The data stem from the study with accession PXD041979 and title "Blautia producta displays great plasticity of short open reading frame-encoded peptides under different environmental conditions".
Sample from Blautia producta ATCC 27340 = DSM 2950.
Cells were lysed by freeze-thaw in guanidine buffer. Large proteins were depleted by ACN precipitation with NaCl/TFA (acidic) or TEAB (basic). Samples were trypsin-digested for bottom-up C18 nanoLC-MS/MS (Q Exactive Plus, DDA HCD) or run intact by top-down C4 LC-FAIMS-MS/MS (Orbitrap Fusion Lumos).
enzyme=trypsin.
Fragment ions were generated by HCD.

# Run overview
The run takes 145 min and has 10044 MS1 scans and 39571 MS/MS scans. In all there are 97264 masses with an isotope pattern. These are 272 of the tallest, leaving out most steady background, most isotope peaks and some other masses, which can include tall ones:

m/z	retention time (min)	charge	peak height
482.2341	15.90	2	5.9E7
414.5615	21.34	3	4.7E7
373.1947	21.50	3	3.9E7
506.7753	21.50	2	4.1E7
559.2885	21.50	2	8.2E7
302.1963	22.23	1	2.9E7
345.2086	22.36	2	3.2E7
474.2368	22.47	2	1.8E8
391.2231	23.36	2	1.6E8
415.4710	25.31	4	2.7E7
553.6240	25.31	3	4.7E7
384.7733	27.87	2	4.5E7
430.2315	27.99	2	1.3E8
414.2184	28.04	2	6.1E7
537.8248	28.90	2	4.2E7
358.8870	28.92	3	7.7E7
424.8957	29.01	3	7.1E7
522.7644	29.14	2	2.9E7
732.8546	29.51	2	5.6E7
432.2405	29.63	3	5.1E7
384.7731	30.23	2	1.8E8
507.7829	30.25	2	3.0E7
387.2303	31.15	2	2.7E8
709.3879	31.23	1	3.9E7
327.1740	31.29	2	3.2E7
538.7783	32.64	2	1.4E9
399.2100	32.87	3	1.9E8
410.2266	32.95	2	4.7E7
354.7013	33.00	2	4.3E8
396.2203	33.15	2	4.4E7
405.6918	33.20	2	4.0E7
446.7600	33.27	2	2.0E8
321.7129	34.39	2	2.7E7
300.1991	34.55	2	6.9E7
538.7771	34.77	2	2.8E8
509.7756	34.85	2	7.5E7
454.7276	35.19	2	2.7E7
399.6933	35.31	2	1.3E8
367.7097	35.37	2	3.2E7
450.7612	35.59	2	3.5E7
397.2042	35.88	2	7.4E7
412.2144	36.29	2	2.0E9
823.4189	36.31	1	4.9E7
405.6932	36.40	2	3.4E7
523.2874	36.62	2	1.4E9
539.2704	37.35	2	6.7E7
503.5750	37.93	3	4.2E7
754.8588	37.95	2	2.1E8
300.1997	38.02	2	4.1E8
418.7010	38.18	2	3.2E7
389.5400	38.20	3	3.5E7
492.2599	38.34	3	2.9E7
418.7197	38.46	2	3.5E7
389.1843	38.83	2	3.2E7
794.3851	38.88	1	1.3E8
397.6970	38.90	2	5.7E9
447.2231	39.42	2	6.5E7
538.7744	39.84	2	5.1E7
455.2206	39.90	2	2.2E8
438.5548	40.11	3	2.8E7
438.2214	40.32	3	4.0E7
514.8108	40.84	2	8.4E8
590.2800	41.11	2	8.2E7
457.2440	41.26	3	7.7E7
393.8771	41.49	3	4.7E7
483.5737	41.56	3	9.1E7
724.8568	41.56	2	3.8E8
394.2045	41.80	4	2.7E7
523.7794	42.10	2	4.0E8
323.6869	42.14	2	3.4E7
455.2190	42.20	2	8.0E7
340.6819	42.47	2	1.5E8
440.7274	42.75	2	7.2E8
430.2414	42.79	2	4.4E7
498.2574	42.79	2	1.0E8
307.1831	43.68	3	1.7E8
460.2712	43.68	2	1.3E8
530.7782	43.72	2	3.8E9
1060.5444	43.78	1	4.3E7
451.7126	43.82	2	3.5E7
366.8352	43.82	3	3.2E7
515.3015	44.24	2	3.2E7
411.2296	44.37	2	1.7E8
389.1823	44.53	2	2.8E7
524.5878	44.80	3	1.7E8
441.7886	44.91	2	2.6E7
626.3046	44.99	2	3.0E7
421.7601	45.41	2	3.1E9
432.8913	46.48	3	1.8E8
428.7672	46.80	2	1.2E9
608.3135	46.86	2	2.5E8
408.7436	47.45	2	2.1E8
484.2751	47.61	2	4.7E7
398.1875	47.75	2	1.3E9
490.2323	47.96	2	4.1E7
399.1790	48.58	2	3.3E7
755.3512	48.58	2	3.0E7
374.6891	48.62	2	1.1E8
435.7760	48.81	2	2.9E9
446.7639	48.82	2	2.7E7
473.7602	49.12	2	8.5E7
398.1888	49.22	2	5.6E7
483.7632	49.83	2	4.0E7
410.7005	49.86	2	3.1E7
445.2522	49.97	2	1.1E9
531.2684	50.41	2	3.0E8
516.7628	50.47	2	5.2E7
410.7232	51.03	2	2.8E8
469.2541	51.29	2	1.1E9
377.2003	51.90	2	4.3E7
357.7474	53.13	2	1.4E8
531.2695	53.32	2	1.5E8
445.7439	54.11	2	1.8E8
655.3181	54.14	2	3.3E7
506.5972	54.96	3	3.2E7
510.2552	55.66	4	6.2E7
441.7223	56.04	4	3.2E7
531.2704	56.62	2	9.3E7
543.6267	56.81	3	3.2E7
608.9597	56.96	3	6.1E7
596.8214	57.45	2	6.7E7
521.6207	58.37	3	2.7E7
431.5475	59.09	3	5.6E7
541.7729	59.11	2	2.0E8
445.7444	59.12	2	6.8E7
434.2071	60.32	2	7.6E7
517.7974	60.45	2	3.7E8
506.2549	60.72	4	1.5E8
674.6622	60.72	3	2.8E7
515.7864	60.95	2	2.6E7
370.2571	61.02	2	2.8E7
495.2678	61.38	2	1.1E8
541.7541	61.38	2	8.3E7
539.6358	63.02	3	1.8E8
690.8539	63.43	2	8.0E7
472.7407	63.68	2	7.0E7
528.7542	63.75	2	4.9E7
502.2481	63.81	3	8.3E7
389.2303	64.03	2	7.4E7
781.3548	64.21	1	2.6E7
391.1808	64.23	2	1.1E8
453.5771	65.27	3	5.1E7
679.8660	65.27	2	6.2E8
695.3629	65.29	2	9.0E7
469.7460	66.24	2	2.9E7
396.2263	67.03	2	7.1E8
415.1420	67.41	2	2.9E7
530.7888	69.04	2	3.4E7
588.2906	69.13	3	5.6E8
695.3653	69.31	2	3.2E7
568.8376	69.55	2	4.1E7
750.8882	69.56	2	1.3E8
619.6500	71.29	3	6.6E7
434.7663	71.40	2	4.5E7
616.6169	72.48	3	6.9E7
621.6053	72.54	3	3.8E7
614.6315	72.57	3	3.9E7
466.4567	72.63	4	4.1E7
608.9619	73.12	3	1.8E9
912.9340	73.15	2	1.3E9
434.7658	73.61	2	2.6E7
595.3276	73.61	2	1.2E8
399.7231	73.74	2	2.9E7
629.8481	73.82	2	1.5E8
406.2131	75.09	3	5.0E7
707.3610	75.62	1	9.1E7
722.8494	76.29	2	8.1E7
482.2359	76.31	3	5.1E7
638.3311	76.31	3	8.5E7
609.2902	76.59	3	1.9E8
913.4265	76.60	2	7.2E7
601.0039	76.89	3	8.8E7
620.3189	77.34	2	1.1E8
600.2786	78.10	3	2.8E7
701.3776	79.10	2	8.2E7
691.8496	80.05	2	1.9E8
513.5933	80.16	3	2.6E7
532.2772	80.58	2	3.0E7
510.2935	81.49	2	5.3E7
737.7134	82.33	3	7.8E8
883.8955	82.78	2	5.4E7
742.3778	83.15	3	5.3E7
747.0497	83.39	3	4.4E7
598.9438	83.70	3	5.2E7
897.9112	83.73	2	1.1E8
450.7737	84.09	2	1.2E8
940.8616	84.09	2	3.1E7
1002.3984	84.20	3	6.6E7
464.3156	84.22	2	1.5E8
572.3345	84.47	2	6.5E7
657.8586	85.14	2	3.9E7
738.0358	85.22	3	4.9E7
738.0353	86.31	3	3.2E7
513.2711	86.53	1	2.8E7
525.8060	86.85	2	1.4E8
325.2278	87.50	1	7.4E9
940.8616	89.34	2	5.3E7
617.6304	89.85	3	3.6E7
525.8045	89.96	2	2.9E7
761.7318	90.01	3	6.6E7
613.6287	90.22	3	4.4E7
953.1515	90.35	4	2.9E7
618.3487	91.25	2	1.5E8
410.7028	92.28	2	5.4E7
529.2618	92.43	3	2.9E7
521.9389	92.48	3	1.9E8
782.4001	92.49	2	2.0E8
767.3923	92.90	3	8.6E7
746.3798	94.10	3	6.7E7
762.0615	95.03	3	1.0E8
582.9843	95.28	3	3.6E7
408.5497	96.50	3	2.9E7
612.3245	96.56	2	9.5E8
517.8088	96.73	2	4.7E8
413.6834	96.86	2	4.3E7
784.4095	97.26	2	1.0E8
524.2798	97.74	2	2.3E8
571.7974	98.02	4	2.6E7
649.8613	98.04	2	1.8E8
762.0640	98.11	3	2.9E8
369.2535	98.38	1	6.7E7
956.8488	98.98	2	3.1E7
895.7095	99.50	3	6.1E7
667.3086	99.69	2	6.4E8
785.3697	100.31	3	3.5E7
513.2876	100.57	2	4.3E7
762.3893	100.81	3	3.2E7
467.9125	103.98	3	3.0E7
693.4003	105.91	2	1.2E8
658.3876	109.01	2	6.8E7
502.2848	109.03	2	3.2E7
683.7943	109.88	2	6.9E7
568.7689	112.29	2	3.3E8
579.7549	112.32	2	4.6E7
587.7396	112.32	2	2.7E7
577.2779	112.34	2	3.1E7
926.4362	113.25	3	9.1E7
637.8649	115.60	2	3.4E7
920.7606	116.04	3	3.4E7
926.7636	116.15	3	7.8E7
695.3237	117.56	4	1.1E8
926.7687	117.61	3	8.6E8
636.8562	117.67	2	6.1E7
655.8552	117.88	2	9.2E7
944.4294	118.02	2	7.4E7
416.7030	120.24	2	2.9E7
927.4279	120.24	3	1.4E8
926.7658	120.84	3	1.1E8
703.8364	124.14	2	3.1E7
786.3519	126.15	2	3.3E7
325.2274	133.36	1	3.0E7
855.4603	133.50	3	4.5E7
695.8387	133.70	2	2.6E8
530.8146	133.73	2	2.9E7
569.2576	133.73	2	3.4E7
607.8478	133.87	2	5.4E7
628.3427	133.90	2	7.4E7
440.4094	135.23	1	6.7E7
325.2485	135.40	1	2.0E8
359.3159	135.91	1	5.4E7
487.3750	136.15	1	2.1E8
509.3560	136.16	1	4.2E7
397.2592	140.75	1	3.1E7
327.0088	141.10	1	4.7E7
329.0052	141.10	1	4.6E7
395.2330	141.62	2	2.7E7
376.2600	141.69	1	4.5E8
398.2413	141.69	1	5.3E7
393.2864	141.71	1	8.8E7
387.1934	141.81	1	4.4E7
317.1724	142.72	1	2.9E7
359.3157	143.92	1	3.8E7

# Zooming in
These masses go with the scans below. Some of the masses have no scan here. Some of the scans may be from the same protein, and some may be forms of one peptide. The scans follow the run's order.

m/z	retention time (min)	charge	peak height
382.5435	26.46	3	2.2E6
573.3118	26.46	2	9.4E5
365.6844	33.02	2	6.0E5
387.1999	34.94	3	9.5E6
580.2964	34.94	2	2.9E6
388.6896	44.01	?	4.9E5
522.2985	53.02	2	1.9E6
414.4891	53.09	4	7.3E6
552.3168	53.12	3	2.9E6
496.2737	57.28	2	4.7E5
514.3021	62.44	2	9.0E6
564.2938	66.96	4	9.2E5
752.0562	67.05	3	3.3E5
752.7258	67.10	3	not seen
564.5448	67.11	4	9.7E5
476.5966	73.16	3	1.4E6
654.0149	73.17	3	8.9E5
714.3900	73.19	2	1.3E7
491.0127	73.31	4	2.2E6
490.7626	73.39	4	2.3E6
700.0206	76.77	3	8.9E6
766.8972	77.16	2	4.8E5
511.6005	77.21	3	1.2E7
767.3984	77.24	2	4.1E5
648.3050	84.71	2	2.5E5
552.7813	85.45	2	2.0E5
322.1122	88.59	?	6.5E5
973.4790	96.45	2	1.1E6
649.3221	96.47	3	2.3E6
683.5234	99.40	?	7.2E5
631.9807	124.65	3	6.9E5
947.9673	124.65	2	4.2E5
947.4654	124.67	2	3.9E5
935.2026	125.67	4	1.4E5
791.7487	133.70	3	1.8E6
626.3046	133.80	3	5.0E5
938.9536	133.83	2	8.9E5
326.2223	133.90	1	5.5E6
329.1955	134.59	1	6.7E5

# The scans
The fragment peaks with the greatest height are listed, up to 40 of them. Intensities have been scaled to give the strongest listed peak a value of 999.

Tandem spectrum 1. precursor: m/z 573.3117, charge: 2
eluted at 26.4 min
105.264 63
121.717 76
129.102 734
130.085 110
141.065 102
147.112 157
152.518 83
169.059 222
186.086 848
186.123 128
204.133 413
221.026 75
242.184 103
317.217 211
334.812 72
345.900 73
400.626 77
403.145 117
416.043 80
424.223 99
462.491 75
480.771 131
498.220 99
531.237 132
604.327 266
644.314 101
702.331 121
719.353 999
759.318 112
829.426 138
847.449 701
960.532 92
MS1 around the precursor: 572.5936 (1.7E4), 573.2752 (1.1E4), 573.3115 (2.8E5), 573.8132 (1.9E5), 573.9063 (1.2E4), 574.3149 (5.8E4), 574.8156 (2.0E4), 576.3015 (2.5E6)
Matched peaks:
147.11: y1
204.13: y2
317.22: y3
604.33: y6
719.35: y7
847.45: y8
424.22: y8^2
960.53: y9
480.77: y9^2
186.09: b2
129.10: y1-H2O
130.09: y1-NH3
186.12: y2-H2O
702.33: y7-NH3
169.06: b2-NH3
242.18: internal IK
403.15: internal N(+0.98)GTE
Top hit: ANIKN(+0.98)GTELGK (near certain)
From: Adenylate kinase (adk, A0ABX6JBR7)

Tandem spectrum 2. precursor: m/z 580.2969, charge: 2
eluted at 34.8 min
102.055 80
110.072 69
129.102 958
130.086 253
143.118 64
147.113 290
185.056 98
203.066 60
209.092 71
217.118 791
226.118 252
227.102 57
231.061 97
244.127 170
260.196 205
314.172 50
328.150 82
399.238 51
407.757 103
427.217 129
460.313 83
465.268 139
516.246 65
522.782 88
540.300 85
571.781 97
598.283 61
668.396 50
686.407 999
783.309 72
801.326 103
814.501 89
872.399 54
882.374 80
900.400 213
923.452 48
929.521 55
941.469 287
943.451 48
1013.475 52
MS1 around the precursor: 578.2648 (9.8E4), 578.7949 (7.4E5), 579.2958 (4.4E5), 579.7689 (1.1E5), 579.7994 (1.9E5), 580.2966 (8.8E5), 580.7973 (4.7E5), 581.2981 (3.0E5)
Matched peaks:
147.11: y1
260.20: y2
460.31: y4
686.41: y6
814.50: y7
407.76: y7^2
929.52: y8
465.27: y8^2
522.78: y9^2
231.06: b2
801.33: b7
900.40: b8
1013.48: b9
129.10: y1-H2O
130.09: y1-NH3
668.40: y6-H2O
399.24: y7-NH3^2
783.31: b7-H2O
882.37: b8-H2O
203.07: a2
872.40: a8
571.78: p-NH3^2
209.09: internal PE-H2O
227.10: internal PE
244.13: internal DK
328.15: internal PET
427.22: internal PETV
540.30: internal PETVL
102.06: Imm-E
Top hit: DDDKPETVLK (near certain)
From: Adenylate kinase (adk, A0ABX6JBR7)

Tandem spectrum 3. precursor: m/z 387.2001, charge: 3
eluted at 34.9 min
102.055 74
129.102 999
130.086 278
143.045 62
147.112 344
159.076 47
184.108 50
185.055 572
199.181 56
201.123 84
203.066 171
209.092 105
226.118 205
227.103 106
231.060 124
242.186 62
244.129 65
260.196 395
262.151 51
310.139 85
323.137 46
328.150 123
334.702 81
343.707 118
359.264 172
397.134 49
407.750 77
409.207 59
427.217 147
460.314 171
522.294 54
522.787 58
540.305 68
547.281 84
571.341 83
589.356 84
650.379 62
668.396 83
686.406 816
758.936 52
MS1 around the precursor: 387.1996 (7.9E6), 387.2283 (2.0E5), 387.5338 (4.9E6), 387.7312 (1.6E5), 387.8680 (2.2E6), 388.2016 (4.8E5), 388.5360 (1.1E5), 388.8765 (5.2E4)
The same neutral mass as scan 2, in a different charge state and at about the same time. The peaks in common include scan 2's b2, y1, y2, y4, y6 and y7^2.
Matched peaks:
147.11: y1
260.20: y2
359.26: y3
460.31: y4
589.36: y5
686.41: y6
343.71: y6^2
407.75: y7^2
231.06: b2
129.10: y1-H2O
130.09: y1-NH3
242.19: y2-H2O
571.34: y5-H2O
668.40: y6-H2O
334.70: y6-H2O^2
203.07: a2
201.12: internal TV
209.09: internal PE-H2O
227.10: internal PE
244.13: internal DK
310.14: internal PET-H2O
328.15: internal PET
427.22: internal PETV
540.31: internal PETVL
102.06: Imm-E
Top hit: DDDKPETVLK (near certain)
From: Adenylate kinase (adk, A0ABX6JBR7)

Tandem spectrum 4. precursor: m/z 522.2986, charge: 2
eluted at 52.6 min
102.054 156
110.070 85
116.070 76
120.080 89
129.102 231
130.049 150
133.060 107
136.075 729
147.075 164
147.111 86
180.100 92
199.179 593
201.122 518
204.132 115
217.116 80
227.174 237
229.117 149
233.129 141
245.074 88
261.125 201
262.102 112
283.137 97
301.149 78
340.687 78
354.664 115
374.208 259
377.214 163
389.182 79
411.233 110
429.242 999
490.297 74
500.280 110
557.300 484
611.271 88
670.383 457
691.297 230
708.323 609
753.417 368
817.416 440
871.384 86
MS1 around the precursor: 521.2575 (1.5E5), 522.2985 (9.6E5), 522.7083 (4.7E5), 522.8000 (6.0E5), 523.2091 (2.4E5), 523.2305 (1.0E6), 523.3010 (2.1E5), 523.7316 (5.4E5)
Matched peaks:
147.11: y1
204.13: y2
429.24: y5
500.28: y6
557.30: y7
670.38: y8
817.42: y9
227.17: b2
374.21: b3
129.10: y1-H2O
753.42: y9-CH4SO
199.18: a2
490.30: p-CH4SO^2
233.13: internal IM(+15.99)-CO
261.13: internal IM(+15.99)
283.14: internal GAPG
389.18: internal M(+15.99)LGA
Top hit: IIM(+15.99)LGAPGAGK (near certain)
From: Adenylate kinase (adk, A0ABX6JBR7)

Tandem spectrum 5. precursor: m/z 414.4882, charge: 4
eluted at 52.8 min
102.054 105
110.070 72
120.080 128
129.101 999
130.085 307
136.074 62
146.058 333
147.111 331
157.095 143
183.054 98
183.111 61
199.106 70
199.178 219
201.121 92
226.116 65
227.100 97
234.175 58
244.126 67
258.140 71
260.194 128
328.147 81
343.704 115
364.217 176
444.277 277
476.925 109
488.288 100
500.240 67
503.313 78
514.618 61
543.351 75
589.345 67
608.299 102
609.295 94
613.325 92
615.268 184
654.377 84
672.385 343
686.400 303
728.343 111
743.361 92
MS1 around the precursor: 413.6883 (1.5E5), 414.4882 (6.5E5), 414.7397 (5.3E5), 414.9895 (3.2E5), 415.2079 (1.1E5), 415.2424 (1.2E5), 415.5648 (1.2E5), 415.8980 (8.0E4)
Relative to scan 2, the neutral mass is about 495.34 Da heavier. Shared peaks include scan 2's y1, y2 and y6.
Matched peaks:
147.11: y1
260.19: y2
589.35: y5
686.40: y6
343.70: y6^2
476.93: y12^3
514.62: y13^3
129.10: y1-H2O
130.09: y1-NH3
199.18: a2
328.15: internal PET
500.24: internal LRDD
102.05: Imm-E
Top hit: LILRDDDKPETVLK (very likely)
From: Adenylate kinase (adk, A0ABX6JBR7)

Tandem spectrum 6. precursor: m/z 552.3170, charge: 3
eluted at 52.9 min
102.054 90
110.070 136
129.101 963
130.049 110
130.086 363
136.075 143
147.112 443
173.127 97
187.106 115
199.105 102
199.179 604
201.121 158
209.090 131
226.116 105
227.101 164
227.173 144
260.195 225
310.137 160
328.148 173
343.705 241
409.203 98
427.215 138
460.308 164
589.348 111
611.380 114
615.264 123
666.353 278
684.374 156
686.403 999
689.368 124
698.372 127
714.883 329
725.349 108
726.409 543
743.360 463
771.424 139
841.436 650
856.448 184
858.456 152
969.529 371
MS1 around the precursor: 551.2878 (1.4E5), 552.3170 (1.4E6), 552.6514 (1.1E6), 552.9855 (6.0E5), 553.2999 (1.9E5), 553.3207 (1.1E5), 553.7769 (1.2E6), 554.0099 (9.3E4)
The same neutral mass as scan 5, at another charge and at about the same time. Recurring here: that scan's y1, y2, y5, y6 and y6^2.
Matched peaks:
147.11: y1
260.20: y2
460.31: y4
589.35: y5
686.40: y6
343.71: y6^2
714.88: y12^2
771.42: y13^2
227.17: b2
611.38: b5
726.41: b6
841.44: b7
969.53: b8
698.37: b12^2
129.10: y1-H2O
130.09: y1-NH3
689.37: b12-H2O^2
199.18: a2
173.13: internal TV-CO
199.11: internal PE-CO
201.12: internal TV
209.09: internal PE-H2O
227.10: internal PE
310.14: internal PET-H2O
328.15: internal PET
427.22: internal PETV
102.05: Imm-E
Top hit: LILRDDDKPETVLK (near certain)
From: Adenylate kinase (adk, A0ABX6JBR7)

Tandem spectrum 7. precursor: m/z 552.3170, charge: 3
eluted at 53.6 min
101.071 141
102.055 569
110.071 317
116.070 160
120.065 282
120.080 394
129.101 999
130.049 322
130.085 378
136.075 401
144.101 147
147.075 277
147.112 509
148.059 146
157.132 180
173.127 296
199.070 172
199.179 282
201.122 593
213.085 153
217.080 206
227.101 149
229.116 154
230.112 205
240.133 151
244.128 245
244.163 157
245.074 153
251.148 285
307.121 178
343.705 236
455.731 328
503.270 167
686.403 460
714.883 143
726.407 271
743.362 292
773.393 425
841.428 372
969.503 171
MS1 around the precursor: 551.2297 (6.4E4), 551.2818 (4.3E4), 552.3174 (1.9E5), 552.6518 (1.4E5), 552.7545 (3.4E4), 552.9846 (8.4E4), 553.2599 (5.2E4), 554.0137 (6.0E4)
Same precursor as scan 6. The peaks in common include scan 6's b6, b7, y1, y6, y6^2 and y12^2.
Matched peaks:
147.11: y1
686.40: y6
343.71: y6^2
714.88: y12^2
726.41: b6
841.43: b7
129.10: y1-H2O
130.09: y1-NH3
199.18: a2
102.06: Imm-E
Top hit: LILRDDDKPETVLK (very likely)
From: Adenylate kinase (adk, A0ABX6JBR7)

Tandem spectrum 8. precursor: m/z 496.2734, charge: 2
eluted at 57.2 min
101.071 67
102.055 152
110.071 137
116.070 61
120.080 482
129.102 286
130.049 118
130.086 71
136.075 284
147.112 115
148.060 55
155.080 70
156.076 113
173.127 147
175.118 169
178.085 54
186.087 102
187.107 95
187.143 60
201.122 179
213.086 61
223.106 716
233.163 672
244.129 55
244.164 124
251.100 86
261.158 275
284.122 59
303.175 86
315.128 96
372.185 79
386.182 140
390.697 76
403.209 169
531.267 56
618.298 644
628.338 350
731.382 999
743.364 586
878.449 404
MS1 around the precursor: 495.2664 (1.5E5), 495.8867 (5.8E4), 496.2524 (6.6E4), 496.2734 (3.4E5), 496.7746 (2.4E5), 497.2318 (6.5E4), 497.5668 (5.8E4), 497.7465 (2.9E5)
Matched peaks:
175.12: y1
403.21: y3
531.27: y4
618.30: y5
731.38: y6
878.45: y7
261.16: b2
386.18: y3-NH3
233.16: a2
173.13: internal IS-CO
201.12: internal IS
101.07: Imm-Q
120.08: Imm-F
Top hit: IFISQPMR (near certain)
From: DUF4406 domain-containing protein (GXM18_07875, A0ABX6JDR3)

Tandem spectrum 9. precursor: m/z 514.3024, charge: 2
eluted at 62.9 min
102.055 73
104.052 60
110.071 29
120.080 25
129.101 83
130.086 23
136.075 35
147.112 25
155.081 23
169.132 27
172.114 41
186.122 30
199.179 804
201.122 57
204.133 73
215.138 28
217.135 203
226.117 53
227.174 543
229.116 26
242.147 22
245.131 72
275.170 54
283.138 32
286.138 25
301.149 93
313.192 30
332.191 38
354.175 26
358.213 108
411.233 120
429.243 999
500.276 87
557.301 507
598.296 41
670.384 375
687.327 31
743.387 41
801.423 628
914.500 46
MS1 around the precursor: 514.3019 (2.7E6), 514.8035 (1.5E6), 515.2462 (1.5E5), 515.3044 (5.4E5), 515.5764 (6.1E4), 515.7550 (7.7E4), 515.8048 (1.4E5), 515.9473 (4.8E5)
Relative to scan 4, the neutral mass is about 15.99 Da lighter. Shared peaks include that scan's b2, y1, y2, y5, y6, y7 and y8. Moved by the same mass: scan 4's b3 to 358.21, y9 to 801.42.
Matched peaks:
147.11: y1
204.13: y2
275.17: y3
332.19: y4
429.24: y5
500.28: y6
557.30: y7
670.38: y8
801.42: y9
914.50: y10
227.17: b2
358.21: b3
129.10: y1-H2O
130.09: y1-NH3
186.12: y2-H2O
199.18: a2
155.08: internal PG
217.14: internal IM-CO
226.12: internal GAP
242.15: internal LGA
245.13: internal IM
283.14: internal GAPG
104.05: Imm-M
Top hit: IIMLGAPGAGK (near certain)
From: Adenylate kinase (adk, A0ABX6JBR7)

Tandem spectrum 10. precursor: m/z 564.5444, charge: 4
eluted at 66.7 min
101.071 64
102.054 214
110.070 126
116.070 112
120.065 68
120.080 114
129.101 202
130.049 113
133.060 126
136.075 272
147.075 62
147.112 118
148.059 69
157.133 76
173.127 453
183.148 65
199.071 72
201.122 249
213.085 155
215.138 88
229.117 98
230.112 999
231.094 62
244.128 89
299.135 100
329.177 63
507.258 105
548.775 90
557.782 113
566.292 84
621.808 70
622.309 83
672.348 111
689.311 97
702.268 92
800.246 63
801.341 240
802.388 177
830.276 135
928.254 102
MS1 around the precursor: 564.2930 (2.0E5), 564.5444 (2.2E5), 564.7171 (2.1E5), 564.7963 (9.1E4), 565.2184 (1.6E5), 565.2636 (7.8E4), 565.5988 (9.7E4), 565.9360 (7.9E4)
Matched peaks:
147.11: y1
689.31: y5
802.39: y6
507.26: b8^2
557.78: b9^2
621.81: b10^2
129.10: y1-H2O
116.07: y2-NH3^2
548.78: b9-H2O^2
101.07: Imm-Q
110.07: Imm-H
136.08: Imm-Y
622.31: b10^2 13C
Top hit: RLTVYHDQTQPLIDYYTK isolated at M+1 (very likely)
From: Adenylate kinase (adk, A0ABX6JBR7)

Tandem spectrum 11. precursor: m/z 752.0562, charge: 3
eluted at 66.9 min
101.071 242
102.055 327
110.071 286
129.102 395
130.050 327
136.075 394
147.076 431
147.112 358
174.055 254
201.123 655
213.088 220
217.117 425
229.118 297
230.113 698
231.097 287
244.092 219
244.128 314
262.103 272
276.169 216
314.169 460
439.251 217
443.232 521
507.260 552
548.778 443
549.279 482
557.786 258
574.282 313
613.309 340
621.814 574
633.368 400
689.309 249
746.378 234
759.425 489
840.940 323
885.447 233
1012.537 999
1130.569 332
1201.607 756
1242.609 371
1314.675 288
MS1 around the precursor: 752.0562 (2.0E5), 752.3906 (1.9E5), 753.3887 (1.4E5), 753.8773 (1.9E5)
Matched peaks:
147.11: y1
574.28: y4
689.31: y5
1012.54: y8
633.37: b5
885.45: b7
443.23: b7^2
507.26: b8^2
557.79: b9^2
1242.61: b10
621.81: b10^2
840.94: b14^2
129.10: y1-H2O
548.78: b9-H2O^2
549.28: b9-NH3^2
613.31: b10-NH3^2
746.38: p-NH3^3
201.12: internal TV
229.12: internal ID
230.11: internal QT
244.09: internal DQ
439.25: internal PLID
101.07: Imm-Q
110.07: Imm-H
136.08: Imm-Y
Top hit: RLTVYHDQTQPLIDYYTK (very likely)
From: Adenylate kinase (adk, A0ABX6JBR7)

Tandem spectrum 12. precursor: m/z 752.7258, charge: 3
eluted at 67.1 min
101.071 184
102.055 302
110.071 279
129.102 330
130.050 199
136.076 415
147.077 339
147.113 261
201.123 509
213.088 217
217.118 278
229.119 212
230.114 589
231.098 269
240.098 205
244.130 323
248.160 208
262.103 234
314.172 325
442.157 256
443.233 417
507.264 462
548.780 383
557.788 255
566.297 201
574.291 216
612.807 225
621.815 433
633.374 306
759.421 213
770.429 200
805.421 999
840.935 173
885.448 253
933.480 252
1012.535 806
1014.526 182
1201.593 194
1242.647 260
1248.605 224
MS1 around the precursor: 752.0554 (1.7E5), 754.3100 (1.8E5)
Matched peaks:
147.11: y1
248.16: y2
574.29: y4
1012.54: y8
633.37: b5
770.43: b6
885.45: b7
443.23: b7^2
507.26: b8^2
557.79: b9^2
1242.65: b10
621.82: b10^2
840.94: b14^2
129.10: y1-H2O
548.78: b9-H2O^2
612.81: b10-H2O^2
201.12: internal TV
229.12: internal ID
230.11: internal QT
101.07: Imm-Q
110.07: Imm-H
136.08: Imm-Y
Top hit: RLTVYHDQTQPLIDYYTK isolated at M+2 (near certain)
From: Adenylate kinase (adk, A0ABX6JBR7)

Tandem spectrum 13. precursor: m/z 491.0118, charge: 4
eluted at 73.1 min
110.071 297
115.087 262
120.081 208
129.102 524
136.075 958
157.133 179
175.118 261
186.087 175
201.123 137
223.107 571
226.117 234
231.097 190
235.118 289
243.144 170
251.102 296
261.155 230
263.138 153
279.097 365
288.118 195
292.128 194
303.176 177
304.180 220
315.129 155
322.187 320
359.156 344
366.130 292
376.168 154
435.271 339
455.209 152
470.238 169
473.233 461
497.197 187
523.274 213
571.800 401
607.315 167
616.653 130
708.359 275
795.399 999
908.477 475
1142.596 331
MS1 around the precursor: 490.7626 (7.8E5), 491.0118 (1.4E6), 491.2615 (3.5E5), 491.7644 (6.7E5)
Matched peaks:
175.12: y1
322.19: y2
435.27: y3
607.32: y5
708.36: y6
795.40: y7
908.48: y8
523.27: y9^2
1142.60: y10
571.80: y10^2
157.13: a2
201.12: internal IS
235.12: internal PH
292.13: internal YQ
110.07: Imm-H
120.08: Imm-F
136.08: Imm-Y
Top hit: IADKYQVPHISTGDIFR isolated at M+1 (near certain)
From: Adenylate kinase (adk, A0ABX6JBR7)

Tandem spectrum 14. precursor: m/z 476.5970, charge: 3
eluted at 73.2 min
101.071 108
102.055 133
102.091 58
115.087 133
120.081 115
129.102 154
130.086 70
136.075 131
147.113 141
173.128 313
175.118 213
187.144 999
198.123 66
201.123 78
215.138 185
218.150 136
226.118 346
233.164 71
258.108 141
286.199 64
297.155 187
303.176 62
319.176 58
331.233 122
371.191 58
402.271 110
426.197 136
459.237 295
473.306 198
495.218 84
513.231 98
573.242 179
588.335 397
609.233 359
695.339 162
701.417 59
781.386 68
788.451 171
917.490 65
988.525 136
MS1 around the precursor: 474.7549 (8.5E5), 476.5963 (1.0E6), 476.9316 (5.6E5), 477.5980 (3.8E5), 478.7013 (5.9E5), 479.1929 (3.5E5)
Matched peaks:
147.11: y1
218.15: y2
331.23: y3
402.27: y4
473.31: y5
588.34: y6
701.42: y7
788.45: y8
917.49: y9
988.53: y10
215.14: b2
129.10: y1-H2O
130.09: y1-NH3
201.12: y2-NH3
187.14: a2
198.12: internal PQ-CO
226.12: internal PQ
258.11: internal DAA
297.16: internal PQA
371.19: internal LDAA
426.20: internal PQAE
513.23: internal PQAES
101.07: Imm-Q
102.06: Imm-E
Top hit: TIPQAESLDAALAK (near certain)
From: Adenylate kinase (adk, A0ABX6JBR7)

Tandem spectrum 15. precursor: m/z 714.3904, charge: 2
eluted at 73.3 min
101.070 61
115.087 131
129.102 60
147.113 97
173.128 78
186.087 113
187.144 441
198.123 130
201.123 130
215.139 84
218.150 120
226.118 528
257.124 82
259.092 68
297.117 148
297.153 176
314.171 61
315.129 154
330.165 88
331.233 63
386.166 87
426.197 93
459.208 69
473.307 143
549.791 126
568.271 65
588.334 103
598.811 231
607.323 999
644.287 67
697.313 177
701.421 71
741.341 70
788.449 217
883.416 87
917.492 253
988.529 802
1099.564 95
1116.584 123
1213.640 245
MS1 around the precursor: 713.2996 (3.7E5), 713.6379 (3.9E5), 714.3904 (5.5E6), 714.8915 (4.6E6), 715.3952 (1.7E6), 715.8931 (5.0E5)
Same neutral mass as scan 14, in a different charge state and at about the same time. Recurring here: scan 14's y2, y3, y5, y6, y7, y8, y9 and y10.
Matched peaks:
147.11: y1
218.15: y2
331.23: y3
473.31: y5
588.33: y6
701.42: y7
788.45: y8
917.49: y9
988.53: y10
1116.58: y11
1213.64: y12
607.32: y12^2
215.14: b2
129.10: y1-H2O
201.12: y2-NH3
1099.56: y11-NH3
549.79: y11-H2O^2
598.81: y12-NH3^2
187.14: a2
198.12: internal PQ-CO
226.12: internal PQ
297.15: internal PQA
330.17: internal ESL
426.20: internal PQAE
101.07: Imm-Q
Top hit: TIPQAESLDAALAK (near certain)
From: Adenylate kinase (adk, A0ABX6JBR7)

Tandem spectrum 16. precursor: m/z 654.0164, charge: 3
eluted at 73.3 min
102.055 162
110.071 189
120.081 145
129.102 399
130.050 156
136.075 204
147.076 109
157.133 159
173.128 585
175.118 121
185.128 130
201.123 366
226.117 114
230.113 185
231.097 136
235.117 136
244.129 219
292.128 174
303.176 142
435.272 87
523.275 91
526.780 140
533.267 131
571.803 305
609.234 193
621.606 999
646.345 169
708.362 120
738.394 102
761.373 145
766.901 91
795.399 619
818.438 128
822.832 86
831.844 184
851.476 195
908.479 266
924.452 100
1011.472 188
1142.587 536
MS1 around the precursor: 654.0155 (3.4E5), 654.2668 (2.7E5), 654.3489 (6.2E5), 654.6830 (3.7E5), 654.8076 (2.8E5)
Matched peaks:
175.12: y1
435.27: y3
708.36: y6
795.40: y7
908.48: y8
523.28: y9^2
1142.59: y10
571.80: y10^2
766.90: y13^2
185.13: b2
818.44: b7
526.78: b9^2
533.27: y4-NH3
157.13: a2
110.07: Imm-H
120.08: Imm-F
136.08: Imm-Y
Top hit: IADKYQVPHISTGDIFR (near certain)
From: Adenylate kinase (adk, A0ABX6JBR7)

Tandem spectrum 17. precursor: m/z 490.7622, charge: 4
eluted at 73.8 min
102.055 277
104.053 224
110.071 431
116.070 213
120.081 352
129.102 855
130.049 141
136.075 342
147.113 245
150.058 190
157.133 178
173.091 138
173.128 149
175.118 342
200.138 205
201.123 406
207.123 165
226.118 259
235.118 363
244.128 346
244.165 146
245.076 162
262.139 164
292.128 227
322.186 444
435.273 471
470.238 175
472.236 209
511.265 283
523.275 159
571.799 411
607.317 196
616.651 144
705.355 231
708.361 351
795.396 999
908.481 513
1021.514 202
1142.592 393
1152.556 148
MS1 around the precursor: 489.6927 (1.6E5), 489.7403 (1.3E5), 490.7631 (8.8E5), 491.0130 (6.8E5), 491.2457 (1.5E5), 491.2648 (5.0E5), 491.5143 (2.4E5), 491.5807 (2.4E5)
The same neutral mass as scan 16, at another charge and at about the same time. The peaks in common include that scan's y1, y3, y6, y7, y8, y9^2, y10 and y10^2.
Matched peaks:
175.12: y1
322.19: y2
435.27: y3
607.32: y5
708.36: y6
795.40: y7
908.48: y8
523.28: y9^2
1142.59: y10
571.80: y10^2
157.13: a2
173.13: internal IS-CO
201.12: internal IS
207.12: internal PH-CO
235.12: internal PH
244.13: internal DK
292.13: internal YQ
110.07: Imm-H
120.08: Imm-F
136.08: Imm-Y
Top hit: IADKYQVPHISTGDIFR (near certain)
From: Adenylate kinase (adk, A0ABX6JBR7)

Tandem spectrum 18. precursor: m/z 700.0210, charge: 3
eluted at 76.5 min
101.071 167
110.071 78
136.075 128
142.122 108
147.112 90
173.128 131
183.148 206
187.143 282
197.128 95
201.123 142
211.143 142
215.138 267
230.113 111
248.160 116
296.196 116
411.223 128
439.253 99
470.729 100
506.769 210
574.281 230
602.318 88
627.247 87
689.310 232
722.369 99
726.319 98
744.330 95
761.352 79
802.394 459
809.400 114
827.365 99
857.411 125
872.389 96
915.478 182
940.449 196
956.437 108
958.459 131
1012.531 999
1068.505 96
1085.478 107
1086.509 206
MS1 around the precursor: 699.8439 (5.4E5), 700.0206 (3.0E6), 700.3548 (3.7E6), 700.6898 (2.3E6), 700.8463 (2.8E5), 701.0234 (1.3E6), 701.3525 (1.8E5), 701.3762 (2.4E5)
Against scan 11, this peptide measures about 156.11 Da lighter. Shared peaks include scan 11's y1, y4, y5 and y8. Moved by the same mass: scan 11's b10 to 1086.51 (b9 here).
Matched peaks:
147.11: y1
248.16: y2
411.22: y3
574.28: y4
689.31: y5
802.39: y6
915.48: y7
1012.53: y8
506.77: y8^2
215.14: b2
857.41: b7
958.46: b8
1086.51: b9
197.13: b2-H2O
296.20: b3-H2O
940.45: b8-H2O
470.73: b8-H2O^2
1068.51: b9-H2O
187.14: a2
183.15: internal PL-CO
211.14: internal PL
230.11: internal QT
439.25: internal PLID
602.32: internal PLIDY
101.07: Imm-Q
110.07: Imm-H
136.08: Imm-Y
Top hit: LTVYHDQTQPLIDYYTK (near certain)
From: Adenylate kinase (adk, A0ABX6JBR7)
Likely interfering peptide: VTIEM(+15.99)SPYDLSK (2+, m/z 699.85): b2 201.12, y6 722.37, y7 809.40, y8 956.44, y9 1085.48

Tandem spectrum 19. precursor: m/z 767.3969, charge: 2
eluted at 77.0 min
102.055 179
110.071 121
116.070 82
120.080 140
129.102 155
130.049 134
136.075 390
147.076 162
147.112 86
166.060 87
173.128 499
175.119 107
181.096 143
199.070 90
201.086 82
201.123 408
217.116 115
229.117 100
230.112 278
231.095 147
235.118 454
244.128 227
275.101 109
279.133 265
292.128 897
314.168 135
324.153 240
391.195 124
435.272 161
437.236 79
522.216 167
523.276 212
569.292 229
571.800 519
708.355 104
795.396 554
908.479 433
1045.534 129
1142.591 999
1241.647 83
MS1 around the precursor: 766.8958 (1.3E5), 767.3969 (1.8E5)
Matched peaks:
175.12: y1
435.27: y3
708.36: y6
795.40: y7
908.48: y8
1045.53: y9
523.28: y9^2
1142.59: y10
571.80: y10^2
1241.65: y11
292.13: b2
391.20: b3
275.10: b2-NH3
173.13: internal IS-CO
201.12: internal IS
229.12: internal DI
235.12: internal PH
110.07: Imm-H
120.08: Imm-F
136.08: Imm-Y
Top hit: YQVPHISTGDIFR isolated at M+1 (near certain)
From: Adenylate kinase (adk, A0ABX6JBR7)

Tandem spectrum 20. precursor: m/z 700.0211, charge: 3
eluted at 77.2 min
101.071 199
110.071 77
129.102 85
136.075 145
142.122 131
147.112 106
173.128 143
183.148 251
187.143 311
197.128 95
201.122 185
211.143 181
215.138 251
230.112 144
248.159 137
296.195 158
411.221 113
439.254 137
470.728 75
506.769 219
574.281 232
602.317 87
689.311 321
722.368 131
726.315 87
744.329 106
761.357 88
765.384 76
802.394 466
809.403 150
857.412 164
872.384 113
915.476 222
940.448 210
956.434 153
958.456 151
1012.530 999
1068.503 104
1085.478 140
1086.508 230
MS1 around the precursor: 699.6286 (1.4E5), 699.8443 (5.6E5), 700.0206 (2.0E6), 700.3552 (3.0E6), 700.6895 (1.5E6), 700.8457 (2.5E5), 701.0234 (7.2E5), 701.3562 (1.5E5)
The same precursor as scan 18. Shared peaks include scan 18's y2, y3, y4, y5, y6, y7, y8 and y8^2.
Matched peaks:
147.11: y1
248.16: y2
411.22: y3
574.28: y4
689.31: y5
802.39: y6
915.48: y7
1012.53: y8
506.77: y8^2
215.14: b2
857.41: b7
958.46: b8
1086.51: b9
129.10: y1-H2O
197.13: b2-H2O
296.20: b3-H2O
940.45: b8-H2O
470.73: b8-H2O^2
1068.50: b9-H2O
187.14: a2
183.15: internal PL-CO
211.14: internal PL
230.11: internal QT
439.25: internal PLID
602.32: internal PLIDY
101.07: Imm-Q
110.07: Imm-H
136.08: Imm-Y
Top hit: LTVYHDQTQPLIDYYTK (near certain)
From: Adenylate kinase (adk, A0ABX6JBR7)
Likely interfering peptide: VTIEM(+15.99)SPYDLSK (2+, m/z 699.84): b2 201.12, y6 722.37, y7 809.40, y8 956.43, y9 1085.48

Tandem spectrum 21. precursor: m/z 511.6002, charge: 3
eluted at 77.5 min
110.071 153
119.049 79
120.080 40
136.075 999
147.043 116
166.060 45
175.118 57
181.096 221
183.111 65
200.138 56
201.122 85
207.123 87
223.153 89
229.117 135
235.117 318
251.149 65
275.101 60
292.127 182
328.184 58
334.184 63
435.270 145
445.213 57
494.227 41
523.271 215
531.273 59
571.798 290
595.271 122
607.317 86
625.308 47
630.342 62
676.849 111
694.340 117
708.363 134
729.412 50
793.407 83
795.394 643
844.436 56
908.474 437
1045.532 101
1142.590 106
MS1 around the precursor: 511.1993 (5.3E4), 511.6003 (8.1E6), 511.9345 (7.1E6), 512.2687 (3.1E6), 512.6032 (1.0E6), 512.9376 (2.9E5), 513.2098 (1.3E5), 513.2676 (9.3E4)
Compared with scan 17, the neutral mass is about 427.24 Da lighter. The peaks in common include that scan's y3, y5, y6, y7, y8, y9^2, y10 and y10^2.
Matched peaks:
175.12: y1
435.27: y3
607.32: y5
708.36: y6
795.39: y7
908.47: y8
1045.53: y9
523.27: y9^2
1142.59: y10
571.80: y10^2
292.13: b2
625.31: b5
676.85: y12-NH3^2
275.10: b2-NH3
183.11: internal IS-H2O
201.12: internal IS
207.12: internal PH-CO
223.15: internal HI-CO
229.12: internal DI
235.12: internal PH
251.15: internal HI
334.18: internal VPH
110.07: Imm-H
120.08: Imm-F
136.08: Imm-Y
Top hit: YQVPHISTGDIFR (near certain)
From: Adenylate kinase (adk, A0ABX6JBR7)

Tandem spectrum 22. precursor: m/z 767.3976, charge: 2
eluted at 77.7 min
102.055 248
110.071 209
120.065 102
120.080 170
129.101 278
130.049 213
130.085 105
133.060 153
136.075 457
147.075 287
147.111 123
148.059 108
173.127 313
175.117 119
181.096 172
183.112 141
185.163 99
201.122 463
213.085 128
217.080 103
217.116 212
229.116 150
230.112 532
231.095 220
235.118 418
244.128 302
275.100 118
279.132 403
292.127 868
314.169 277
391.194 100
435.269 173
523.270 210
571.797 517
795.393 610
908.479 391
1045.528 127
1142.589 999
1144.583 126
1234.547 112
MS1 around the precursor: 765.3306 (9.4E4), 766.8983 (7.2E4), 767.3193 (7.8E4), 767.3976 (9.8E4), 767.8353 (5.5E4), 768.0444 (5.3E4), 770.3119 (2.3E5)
Matched peaks:
175.12: y1
435.27: y3
795.39: y7
908.48: y8
1045.53: y9
523.27: y9^2
1142.59: y10
571.80: y10^2
292.13: b2
391.19: b3
275.10: b2-NH3
173.13: internal IS-CO
183.11: internal IS-H2O
201.12: internal IS
229.12: internal DI
235.12: internal PH
110.07: Imm-H
120.08: Imm-F
136.08: Imm-Y
Top hit: YQVPHISTGDIFR isolated at M+1 (near certain)
From: Adenylate kinase (adk, A0ABX6JBR7)

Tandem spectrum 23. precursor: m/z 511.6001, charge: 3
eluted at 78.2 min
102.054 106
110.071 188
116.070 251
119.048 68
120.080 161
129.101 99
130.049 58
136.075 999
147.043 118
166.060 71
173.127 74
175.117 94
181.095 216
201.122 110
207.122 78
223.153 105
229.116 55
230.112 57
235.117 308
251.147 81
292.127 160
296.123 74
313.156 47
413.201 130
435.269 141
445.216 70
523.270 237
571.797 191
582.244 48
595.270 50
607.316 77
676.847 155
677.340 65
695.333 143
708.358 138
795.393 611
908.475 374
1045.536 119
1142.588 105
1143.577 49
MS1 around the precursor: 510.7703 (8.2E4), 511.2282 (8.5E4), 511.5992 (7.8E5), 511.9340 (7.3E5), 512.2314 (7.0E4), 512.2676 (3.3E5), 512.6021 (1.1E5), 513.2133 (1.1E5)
The same precursor as scan 21. Shared peaks include scan 21's y5, y6, y7, y8, y9, y9^2, y10 and y10^2.
Matched peaks:
175.12: y1
435.27: y3
607.32: y5
708.36: y6
795.39: y7
908.48: y8
1045.54: y9
523.27: y9^2
1142.59: y10
571.80: y10^2
292.13: b2
313.16: b5^2
676.85: y12-NH3^2
173.13: internal IS-CO
201.12: internal IS
207.12: internal PH-CO
223.15: internal HI-CO
229.12: internal DI
235.12: internal PH
251.15: internal HI
110.07: Imm-H
120.08: Imm-F
136.08: Imm-Y
Top hit: YQVPHISTGDIFR (near certain)
From: Adenylate kinase (adk, A0ABX6JBR7)

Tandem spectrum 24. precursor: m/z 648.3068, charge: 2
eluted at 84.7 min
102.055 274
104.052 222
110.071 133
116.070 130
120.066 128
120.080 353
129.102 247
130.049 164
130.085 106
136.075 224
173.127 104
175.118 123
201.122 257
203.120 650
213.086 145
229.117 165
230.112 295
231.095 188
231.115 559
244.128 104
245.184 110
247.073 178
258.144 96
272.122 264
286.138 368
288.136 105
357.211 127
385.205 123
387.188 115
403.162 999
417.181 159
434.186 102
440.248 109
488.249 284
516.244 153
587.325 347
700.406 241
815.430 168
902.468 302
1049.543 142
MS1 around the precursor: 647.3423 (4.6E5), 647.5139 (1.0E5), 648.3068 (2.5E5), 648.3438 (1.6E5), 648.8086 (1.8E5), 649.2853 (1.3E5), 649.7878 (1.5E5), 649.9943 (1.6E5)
Matched peaks:
175.12: y1
587.33: y5
700.41: y6
815.43: y7
902.47: y8
1049.54: y9
247.07: b2
286.14: internal DIG
104.05: Imm-M
120.08: Imm-F
Top hit: MDFSDIGNQIR (near certain)
From: Helix-turn-helix transcriptional regulator (GXM18_08265, A0ABX6J9C6)

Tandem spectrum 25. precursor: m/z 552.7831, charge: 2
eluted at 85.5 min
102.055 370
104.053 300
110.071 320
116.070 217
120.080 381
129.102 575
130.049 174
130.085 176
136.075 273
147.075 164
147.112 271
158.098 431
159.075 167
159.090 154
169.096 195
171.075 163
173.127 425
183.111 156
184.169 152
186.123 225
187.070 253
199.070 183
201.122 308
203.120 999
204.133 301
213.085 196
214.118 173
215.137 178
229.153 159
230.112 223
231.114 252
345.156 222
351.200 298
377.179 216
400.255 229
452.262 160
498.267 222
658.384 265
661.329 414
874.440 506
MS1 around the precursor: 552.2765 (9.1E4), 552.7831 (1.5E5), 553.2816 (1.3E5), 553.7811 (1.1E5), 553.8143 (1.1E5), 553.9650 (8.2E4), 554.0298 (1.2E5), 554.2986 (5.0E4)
Matched peaks:
147.11: y1
204.13: y2
351.20: y3
498.27: y4
661.33: y5
874.44: y7
231.11: b2
345.16: b3
129.10: y1-H2O
130.09: y1-NH3
186.12: y2-H2O
203.12: a2
214.12: internal VN
377.18: internal NVY
104.05: Imm-M
120.08: Imm-F
136.08: Imm-Y
Top hit: MVNVYFFGK (near certain)
From: 4Fe-4S ferredoxin (GXM18_18330, A0ABX6JJ20)

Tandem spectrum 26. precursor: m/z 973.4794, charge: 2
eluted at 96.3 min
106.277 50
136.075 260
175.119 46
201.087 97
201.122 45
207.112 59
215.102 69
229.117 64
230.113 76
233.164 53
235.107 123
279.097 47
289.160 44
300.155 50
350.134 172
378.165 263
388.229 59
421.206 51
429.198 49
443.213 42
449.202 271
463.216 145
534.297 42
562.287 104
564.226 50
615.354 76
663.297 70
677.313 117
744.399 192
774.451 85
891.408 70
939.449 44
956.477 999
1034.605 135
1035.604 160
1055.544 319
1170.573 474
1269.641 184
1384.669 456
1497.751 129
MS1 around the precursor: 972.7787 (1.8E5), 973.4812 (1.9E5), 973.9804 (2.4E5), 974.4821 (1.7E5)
Matched peaks:
175.12: y1
289.16: y2
388.23: y3
615.35: y5
744.40: y6
956.48: y8
1055.54: y9
1170.57: y10
1269.64: y11
1384.67: y12
1497.75: y13
215.10: b2
378.17: b3
449.20: b4
562.29: b5
677.31: b6
891.41: b8
939.45: y8-NH3
421.21: a4
201.12: internal ID-CO
207.11: internal YA-CO
229.12: internal ID
235.11: internal YA
279.10: internal DY
300.16: internal AID
350.13: internal DYA
429.20: internal DVDV
443.21: internal IDVD
463.22: internal DYAI
136.08: Imm-Y
Top hit: VDYAIDVDVPDENIVNR (near certain)
From: Adenylate kinase (adk, A0ABX6JBR7)

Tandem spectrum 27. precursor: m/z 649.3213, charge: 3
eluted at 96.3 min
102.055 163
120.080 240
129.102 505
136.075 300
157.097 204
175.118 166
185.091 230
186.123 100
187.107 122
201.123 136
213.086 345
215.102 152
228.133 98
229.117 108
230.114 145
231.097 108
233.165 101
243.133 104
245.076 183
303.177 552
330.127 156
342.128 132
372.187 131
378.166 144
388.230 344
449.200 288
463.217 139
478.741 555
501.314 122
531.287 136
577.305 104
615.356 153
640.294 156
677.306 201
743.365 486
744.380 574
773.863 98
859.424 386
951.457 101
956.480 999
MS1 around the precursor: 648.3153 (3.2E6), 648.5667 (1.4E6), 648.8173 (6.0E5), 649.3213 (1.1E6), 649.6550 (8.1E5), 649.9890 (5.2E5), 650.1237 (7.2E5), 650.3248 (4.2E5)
Same neutral mass as scan 26, at another charge and at about the same time. Recurring here: that scan's b2, b3, b4, b6, y1, y3, y5 and y8.
Matched peaks:
175.12: y1
388.23: y3
501.31: y4
615.36: y5
859.42: y7
956.48: y8
478.74: y8^2
215.10: b2
378.17: b3
449.20: b4
677.31: b6
187.11: a2
185.09: internal PD-CO
201.12: internal ID-CO
213.09: internal PD
228.13: internal NI
229.12: internal ID
245.08: internal DE
330.13: internal DVD
342.13: internal PDE
463.22: internal DYAI
102.06: Imm-E
136.08: Imm-Y
Top hit: VDYAIDVDVPDENIVNR (near certain)
From: Adenylate kinase (adk, A0ABX6JBR7)

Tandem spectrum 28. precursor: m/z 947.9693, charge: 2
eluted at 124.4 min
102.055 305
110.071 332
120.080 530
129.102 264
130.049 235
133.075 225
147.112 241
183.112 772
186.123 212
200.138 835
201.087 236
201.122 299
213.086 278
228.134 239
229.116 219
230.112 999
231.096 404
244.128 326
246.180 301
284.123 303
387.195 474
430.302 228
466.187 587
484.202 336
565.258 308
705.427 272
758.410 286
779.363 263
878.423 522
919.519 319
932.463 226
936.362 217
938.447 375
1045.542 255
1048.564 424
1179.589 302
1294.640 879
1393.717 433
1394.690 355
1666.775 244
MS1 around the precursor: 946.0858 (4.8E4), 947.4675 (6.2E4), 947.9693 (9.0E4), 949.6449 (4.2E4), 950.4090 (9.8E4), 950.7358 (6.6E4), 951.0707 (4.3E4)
Matched peaks:
147.11: y1
246.18: y2
430.30: y4
705.43: y6
919.52: y8
1048.56: y9
1179.59: y10
1294.64: y11
1393.72: y12
1666.78: y15
228.13: b2
129.10: y1-H2O
484.20: b5-NH3
200.14: a2
938.45: p-H2O^2
183.11: internal TV-H2O
201.12: internal TV
102.06: Imm-E
120.08: Imm-F
Top hit: QVDGTVDMEDVFQAIVK isolated at M+1 (near certain)
From: Adenylate kinase (adk, A0ABX6JBR7)

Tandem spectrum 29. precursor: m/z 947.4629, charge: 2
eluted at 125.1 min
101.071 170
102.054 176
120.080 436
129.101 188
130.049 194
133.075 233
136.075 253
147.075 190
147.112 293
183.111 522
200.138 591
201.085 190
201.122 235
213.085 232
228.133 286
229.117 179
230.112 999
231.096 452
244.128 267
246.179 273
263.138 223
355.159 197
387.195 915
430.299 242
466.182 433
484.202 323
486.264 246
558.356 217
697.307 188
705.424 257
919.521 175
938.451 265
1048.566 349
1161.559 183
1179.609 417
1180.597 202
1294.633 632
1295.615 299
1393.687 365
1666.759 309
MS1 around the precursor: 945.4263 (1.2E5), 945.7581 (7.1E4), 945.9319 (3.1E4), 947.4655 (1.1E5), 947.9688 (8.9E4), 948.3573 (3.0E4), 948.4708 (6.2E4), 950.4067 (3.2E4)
Matched peaks:
147.11: y1
246.18: y2
430.30: y4
558.36: y5
705.42: y6
919.52: y8
1048.57: y9
1179.61: y10
1294.63: y11
1393.69: y12
228.13: b2
129.10: y1-H2O
484.20: b5-NH3
697.31: b7-H2O
101.07: a1
200.14: a2
938.45: p-H2O^2
183.11: internal TV-H2O
201.12: internal TV
102.05: Imm-E
120.08: Imm-F
Top hit: QVDGTVDMEDVFQAIVK (near certain)
From: Adenylate kinase (adk, A0ABX6JBR7)

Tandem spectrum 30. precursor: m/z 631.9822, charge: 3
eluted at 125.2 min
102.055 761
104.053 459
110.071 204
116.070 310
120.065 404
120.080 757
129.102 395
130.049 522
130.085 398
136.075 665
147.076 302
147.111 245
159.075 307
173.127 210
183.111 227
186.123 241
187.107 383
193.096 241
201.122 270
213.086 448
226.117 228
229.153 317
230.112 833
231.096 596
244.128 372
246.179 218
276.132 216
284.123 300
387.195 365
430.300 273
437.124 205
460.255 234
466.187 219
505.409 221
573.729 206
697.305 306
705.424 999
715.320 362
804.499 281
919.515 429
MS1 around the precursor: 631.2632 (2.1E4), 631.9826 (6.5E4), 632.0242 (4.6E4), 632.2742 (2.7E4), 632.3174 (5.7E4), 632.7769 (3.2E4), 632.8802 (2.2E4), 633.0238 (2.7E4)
Same neutral mass as scan 29, at another charge and at about the same time. The peaks in common include scan 29's y1, y2, y4, y6 and y8.
Matched peaks:
147.11: y1
246.18: y2
430.30: y4
705.42: y6
804.50: y7
919.52: y8
715.32: b7
129.10: y1-H2O
130.09: y1-NH3
229.15: y2-NH3
697.31: b7-H2O
460.26: internal FQAI
102.06: Imm-E
104.05: Imm-M
120.08: Imm-F
Top hit: QVDGTVDMEDVFQAIVK (very likely)
From: Adenylate kinase (adk, A0ABX6JBR7)

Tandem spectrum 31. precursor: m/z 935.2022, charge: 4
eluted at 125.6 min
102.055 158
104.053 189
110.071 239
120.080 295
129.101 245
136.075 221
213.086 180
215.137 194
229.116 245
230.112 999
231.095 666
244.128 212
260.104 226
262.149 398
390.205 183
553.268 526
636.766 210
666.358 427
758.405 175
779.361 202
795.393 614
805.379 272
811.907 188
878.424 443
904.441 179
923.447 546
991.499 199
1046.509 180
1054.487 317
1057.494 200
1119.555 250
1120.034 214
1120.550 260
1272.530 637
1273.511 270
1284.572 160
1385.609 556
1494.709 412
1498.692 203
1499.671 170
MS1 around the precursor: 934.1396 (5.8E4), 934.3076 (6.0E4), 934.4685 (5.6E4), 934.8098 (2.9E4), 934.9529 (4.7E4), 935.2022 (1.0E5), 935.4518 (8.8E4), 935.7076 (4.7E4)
Matched peaks:
390.21: y3
553.27: y4
666.36: y5
795.39: y6
923.45: y7
1054.49: y8
1284.57: y10
1494.71: y12
811.91: y13^2
229.12: b2
1272.53: b11
636.77: b11^2
1385.61: b12
1498.69: b13
1057.49: b18^2
1046.51: y17-NH3^2
213.09: internal TE-H2O
215.14: internal IT
231.10: internal TE
260.10: internal MQ
102.06: Imm-E
104.05: Imm-M
110.07: Imm-H
136.08: Imm-Y
Top hit: VEEIHEGAYDELIEQVMQKPITEMQELYNTR isolated at M+2 (likely); else VEEIHEGAYDELIEQVMQ(+0.98)KPITEMQELYNTR isolated at M+1 (long shot); else VEEIHEGAYDELIEQ(+0.98)VMQKPITEMQELYNTR isolated at M+1 (long shot)
Either deamidation, or the instrument picked a heavier isotope.
From: 4Fe-4S ferredoxin (GXM18_18330, A0ABX6JJ20)

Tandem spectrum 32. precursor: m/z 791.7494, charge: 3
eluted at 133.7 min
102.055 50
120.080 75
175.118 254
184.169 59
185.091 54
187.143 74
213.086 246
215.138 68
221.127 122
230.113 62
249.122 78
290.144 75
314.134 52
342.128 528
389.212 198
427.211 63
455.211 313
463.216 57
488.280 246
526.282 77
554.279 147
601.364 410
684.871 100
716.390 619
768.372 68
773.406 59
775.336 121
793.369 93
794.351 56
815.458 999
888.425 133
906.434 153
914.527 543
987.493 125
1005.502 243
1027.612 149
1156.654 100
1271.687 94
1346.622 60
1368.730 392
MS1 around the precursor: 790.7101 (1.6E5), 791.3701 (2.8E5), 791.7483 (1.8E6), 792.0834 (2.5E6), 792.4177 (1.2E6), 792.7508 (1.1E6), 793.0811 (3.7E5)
Matched peaks:
175.12: y1
290.14: y2
389.21: y3
488.28: y4
601.36: y5
716.39: y6
815.46: y7
914.53: y8
1027.61: y9
1156.65: y10
1271.69: y11
1368.73: y12
684.87: y12^2
249.12: b2
906.43: b8
1005.50: b9
1346.62: b12
775.34: b7-H2O
888.43: b8-H2O
987.49: b9-H2O
221.13: a2
185.09: internal PD-CO
213.09: internal PD
342.13: internal PDE
455.21: internal PDEL
554.28: internal PDELV
102.06: Imm-E
120.08: Imm-F
Top hit: TFMDQGLLVPDELVVDLVVDR (near certain)
From: Adenylate kinase (adk, A0ABX6JBR7)

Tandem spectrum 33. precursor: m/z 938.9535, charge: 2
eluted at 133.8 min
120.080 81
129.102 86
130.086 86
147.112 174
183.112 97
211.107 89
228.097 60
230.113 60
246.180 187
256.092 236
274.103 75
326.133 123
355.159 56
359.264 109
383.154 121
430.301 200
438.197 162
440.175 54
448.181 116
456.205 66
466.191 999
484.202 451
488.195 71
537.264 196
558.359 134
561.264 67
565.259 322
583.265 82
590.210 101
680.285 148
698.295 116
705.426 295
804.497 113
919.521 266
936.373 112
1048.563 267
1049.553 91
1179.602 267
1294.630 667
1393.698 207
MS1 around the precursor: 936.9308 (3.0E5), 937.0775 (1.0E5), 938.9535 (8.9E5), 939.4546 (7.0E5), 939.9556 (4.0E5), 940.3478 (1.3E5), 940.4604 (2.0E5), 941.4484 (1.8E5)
Compared with scan 29, this peptide measures about 17.02 Da lighter. The peaks in common include scan 29's y4, y5, y6, y8, y9, y10, y11 and y12. Moved by the same mass: scan 29's b2 to 211.11.
Matched peaks:
147.11: y1
246.18: y2
359.26: y3
430.30: y4
558.36: y5
705.43: y6
804.50: y7
919.52: y8
1048.56: y9
1179.60: y10
1294.63: y11
1393.70: y12
211.11: b2
326.13: b3
383.15: b4
484.20: b5
583.27: b6
698.30: b7
129.10: y1-H2O
130.09: y1-NH3
466.19: b5-H2O
565.26: b6-H2O
680.29: b7-H2O
183.11: a2
355.16: a4
456.21: a5
256.09: internal DGT-H2O
274.10: internal DGT
120.08: Imm-F
Top hit: (-17.03)-QVDGTVDMEDVFQAIVK (near certain)
From: Adenylate kinase (adk, A0ABX6JBR7)

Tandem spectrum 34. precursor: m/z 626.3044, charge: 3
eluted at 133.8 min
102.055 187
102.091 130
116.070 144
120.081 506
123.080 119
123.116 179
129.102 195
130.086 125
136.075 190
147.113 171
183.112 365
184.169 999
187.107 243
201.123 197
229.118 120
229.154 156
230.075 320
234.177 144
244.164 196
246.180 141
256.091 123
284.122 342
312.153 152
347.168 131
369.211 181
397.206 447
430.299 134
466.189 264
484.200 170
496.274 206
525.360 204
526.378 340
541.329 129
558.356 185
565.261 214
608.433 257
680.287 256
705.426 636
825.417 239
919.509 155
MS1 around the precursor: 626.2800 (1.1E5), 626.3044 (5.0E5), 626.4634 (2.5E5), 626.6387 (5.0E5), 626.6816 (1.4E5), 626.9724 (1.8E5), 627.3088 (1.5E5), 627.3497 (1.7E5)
The same neutral mass as scan 33, at another charge and at about the same time. Shared peaks include scan 33's b5, y1, y2, y4, y5, y6 and y8.
Matched peaks:
147.11: y1
246.18: y2
430.30: y4
558.36: y5
705.43: y6
919.51: y8
484.20: b5
129.10: y1-H2O
130.09: y1-NH3
229.15: y2-NH3
541.33: y5-NH3
466.19: b5-H2O
565.26: b6-H2O
680.29: b7-H2O
183.11: a2
347.17: internal FQA
102.06: Imm-E
120.08: Imm-F
Top hit: (-17.03)-QVDGTVDMEDVFQAIVK (very likely)
From: Adenylate kinase (adk, A0ABX6JBR7)

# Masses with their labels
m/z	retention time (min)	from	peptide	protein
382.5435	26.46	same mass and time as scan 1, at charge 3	ANIKN(+0.98)GTELGK	adk
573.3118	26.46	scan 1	ANIKN(+0.98)GTELGK	adk
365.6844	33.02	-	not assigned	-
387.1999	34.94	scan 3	DDDKPETVLK	adk
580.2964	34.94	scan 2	DDDKPETVLK	adk
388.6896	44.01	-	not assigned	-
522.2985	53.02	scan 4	IIM(+15.99)LGAPGAGK	adk
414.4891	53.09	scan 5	LILRDDDKPETVLK	adk
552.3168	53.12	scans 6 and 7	LILRDDDKPETVLK	adk
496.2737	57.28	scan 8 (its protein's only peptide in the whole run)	IFISQPMR	DUF4406 domain-containing protein (A0ABX6JDR3) (rests on one peptide)
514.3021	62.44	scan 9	IIMLGAPGAGK	adk
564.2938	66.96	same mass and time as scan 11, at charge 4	RLTVYHDQTQPLIDYYTK	adk
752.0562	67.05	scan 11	RLTVYHDQTQPLIDYYTK	adk
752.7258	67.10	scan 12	RLTVYHDQTQPLIDYYTK isolated at M+2	adk
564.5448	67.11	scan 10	RLTVYHDQTQPLIDYYTK isolated at M+1	adk
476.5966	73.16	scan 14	TIPQAESLDAALAK	adk
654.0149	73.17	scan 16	IADKYQVPHISTGDIFR	adk
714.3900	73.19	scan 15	TIPQAESLDAALAK	adk
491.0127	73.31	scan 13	IADKYQVPHISTGDIFR isolated at M+1	adk
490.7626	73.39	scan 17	IADKYQVPHISTGDIFR	adk
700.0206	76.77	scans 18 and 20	LTVYHDQTQPLIDYYTK	adk
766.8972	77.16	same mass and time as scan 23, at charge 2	YQVPHISTGDIFR	adk
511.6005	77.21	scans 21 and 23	YQVPHISTGDIFR	adk
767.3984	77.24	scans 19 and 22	YQVPHISTGDIFR isolated at M+1	adk
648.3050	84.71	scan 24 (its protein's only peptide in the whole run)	MDFSDIGNQIR	Helix-turn-helix transcriptional regulator (A0ABX6J9C6) (rests on one peptide)
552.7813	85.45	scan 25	MVNVYFFGK	4Fe-4S ferredoxin (A0ABX6JJ20)
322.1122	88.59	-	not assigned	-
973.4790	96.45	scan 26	VDYAIDVDVPDENIVNR	adk
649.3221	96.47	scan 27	VDYAIDVDVPDENIVNR	adk
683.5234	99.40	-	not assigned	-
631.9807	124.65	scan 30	QVDGTVDMEDVFQAIVK	adk
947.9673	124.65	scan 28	QVDGTVDMEDVFQAIVK isolated at M+1	adk
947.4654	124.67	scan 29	QVDGTVDMEDVFQAIVK	adk
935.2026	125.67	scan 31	VEEIHEGAYDELIEQVMQKPITEMQELYNTR isolated at M+2 (uncertain)	4Fe-4S ferredoxin (A0ABX6JJ20)
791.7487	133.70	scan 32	TFMDQGLLVPDELVVDLVVDR	adk
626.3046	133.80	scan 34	(-17.03)-QVDGTVDMEDVFQAIVK	adk
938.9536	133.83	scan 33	(-17.03)-QVDGTVDMEDVFQAIVK	adk
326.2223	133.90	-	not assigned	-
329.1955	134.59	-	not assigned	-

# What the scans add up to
- Scans 1, 2, 3, 4, 5, 6, 7, 9, 10, 11, 12, 13, 14, 15, 16, 17, 18, 19, 20, 21, 22, 23, 26, 27, 28, 29, 30, 32, 33 and 34: 12 peptides of Adenylate kinase (adk, A0ABX6JBR7). These scans cover residues 3-13, 20-47, 51-71, 89-102, 107-123, 157-188 and 194-210 of its 214 residues.
- Scans 25 and 31: 2 peptides of 4Fe-4S ferredoxin (GXM18_18330, A0ABX6JJ20). These scans cover residues 4-12 and 190-220 of its 224 residues.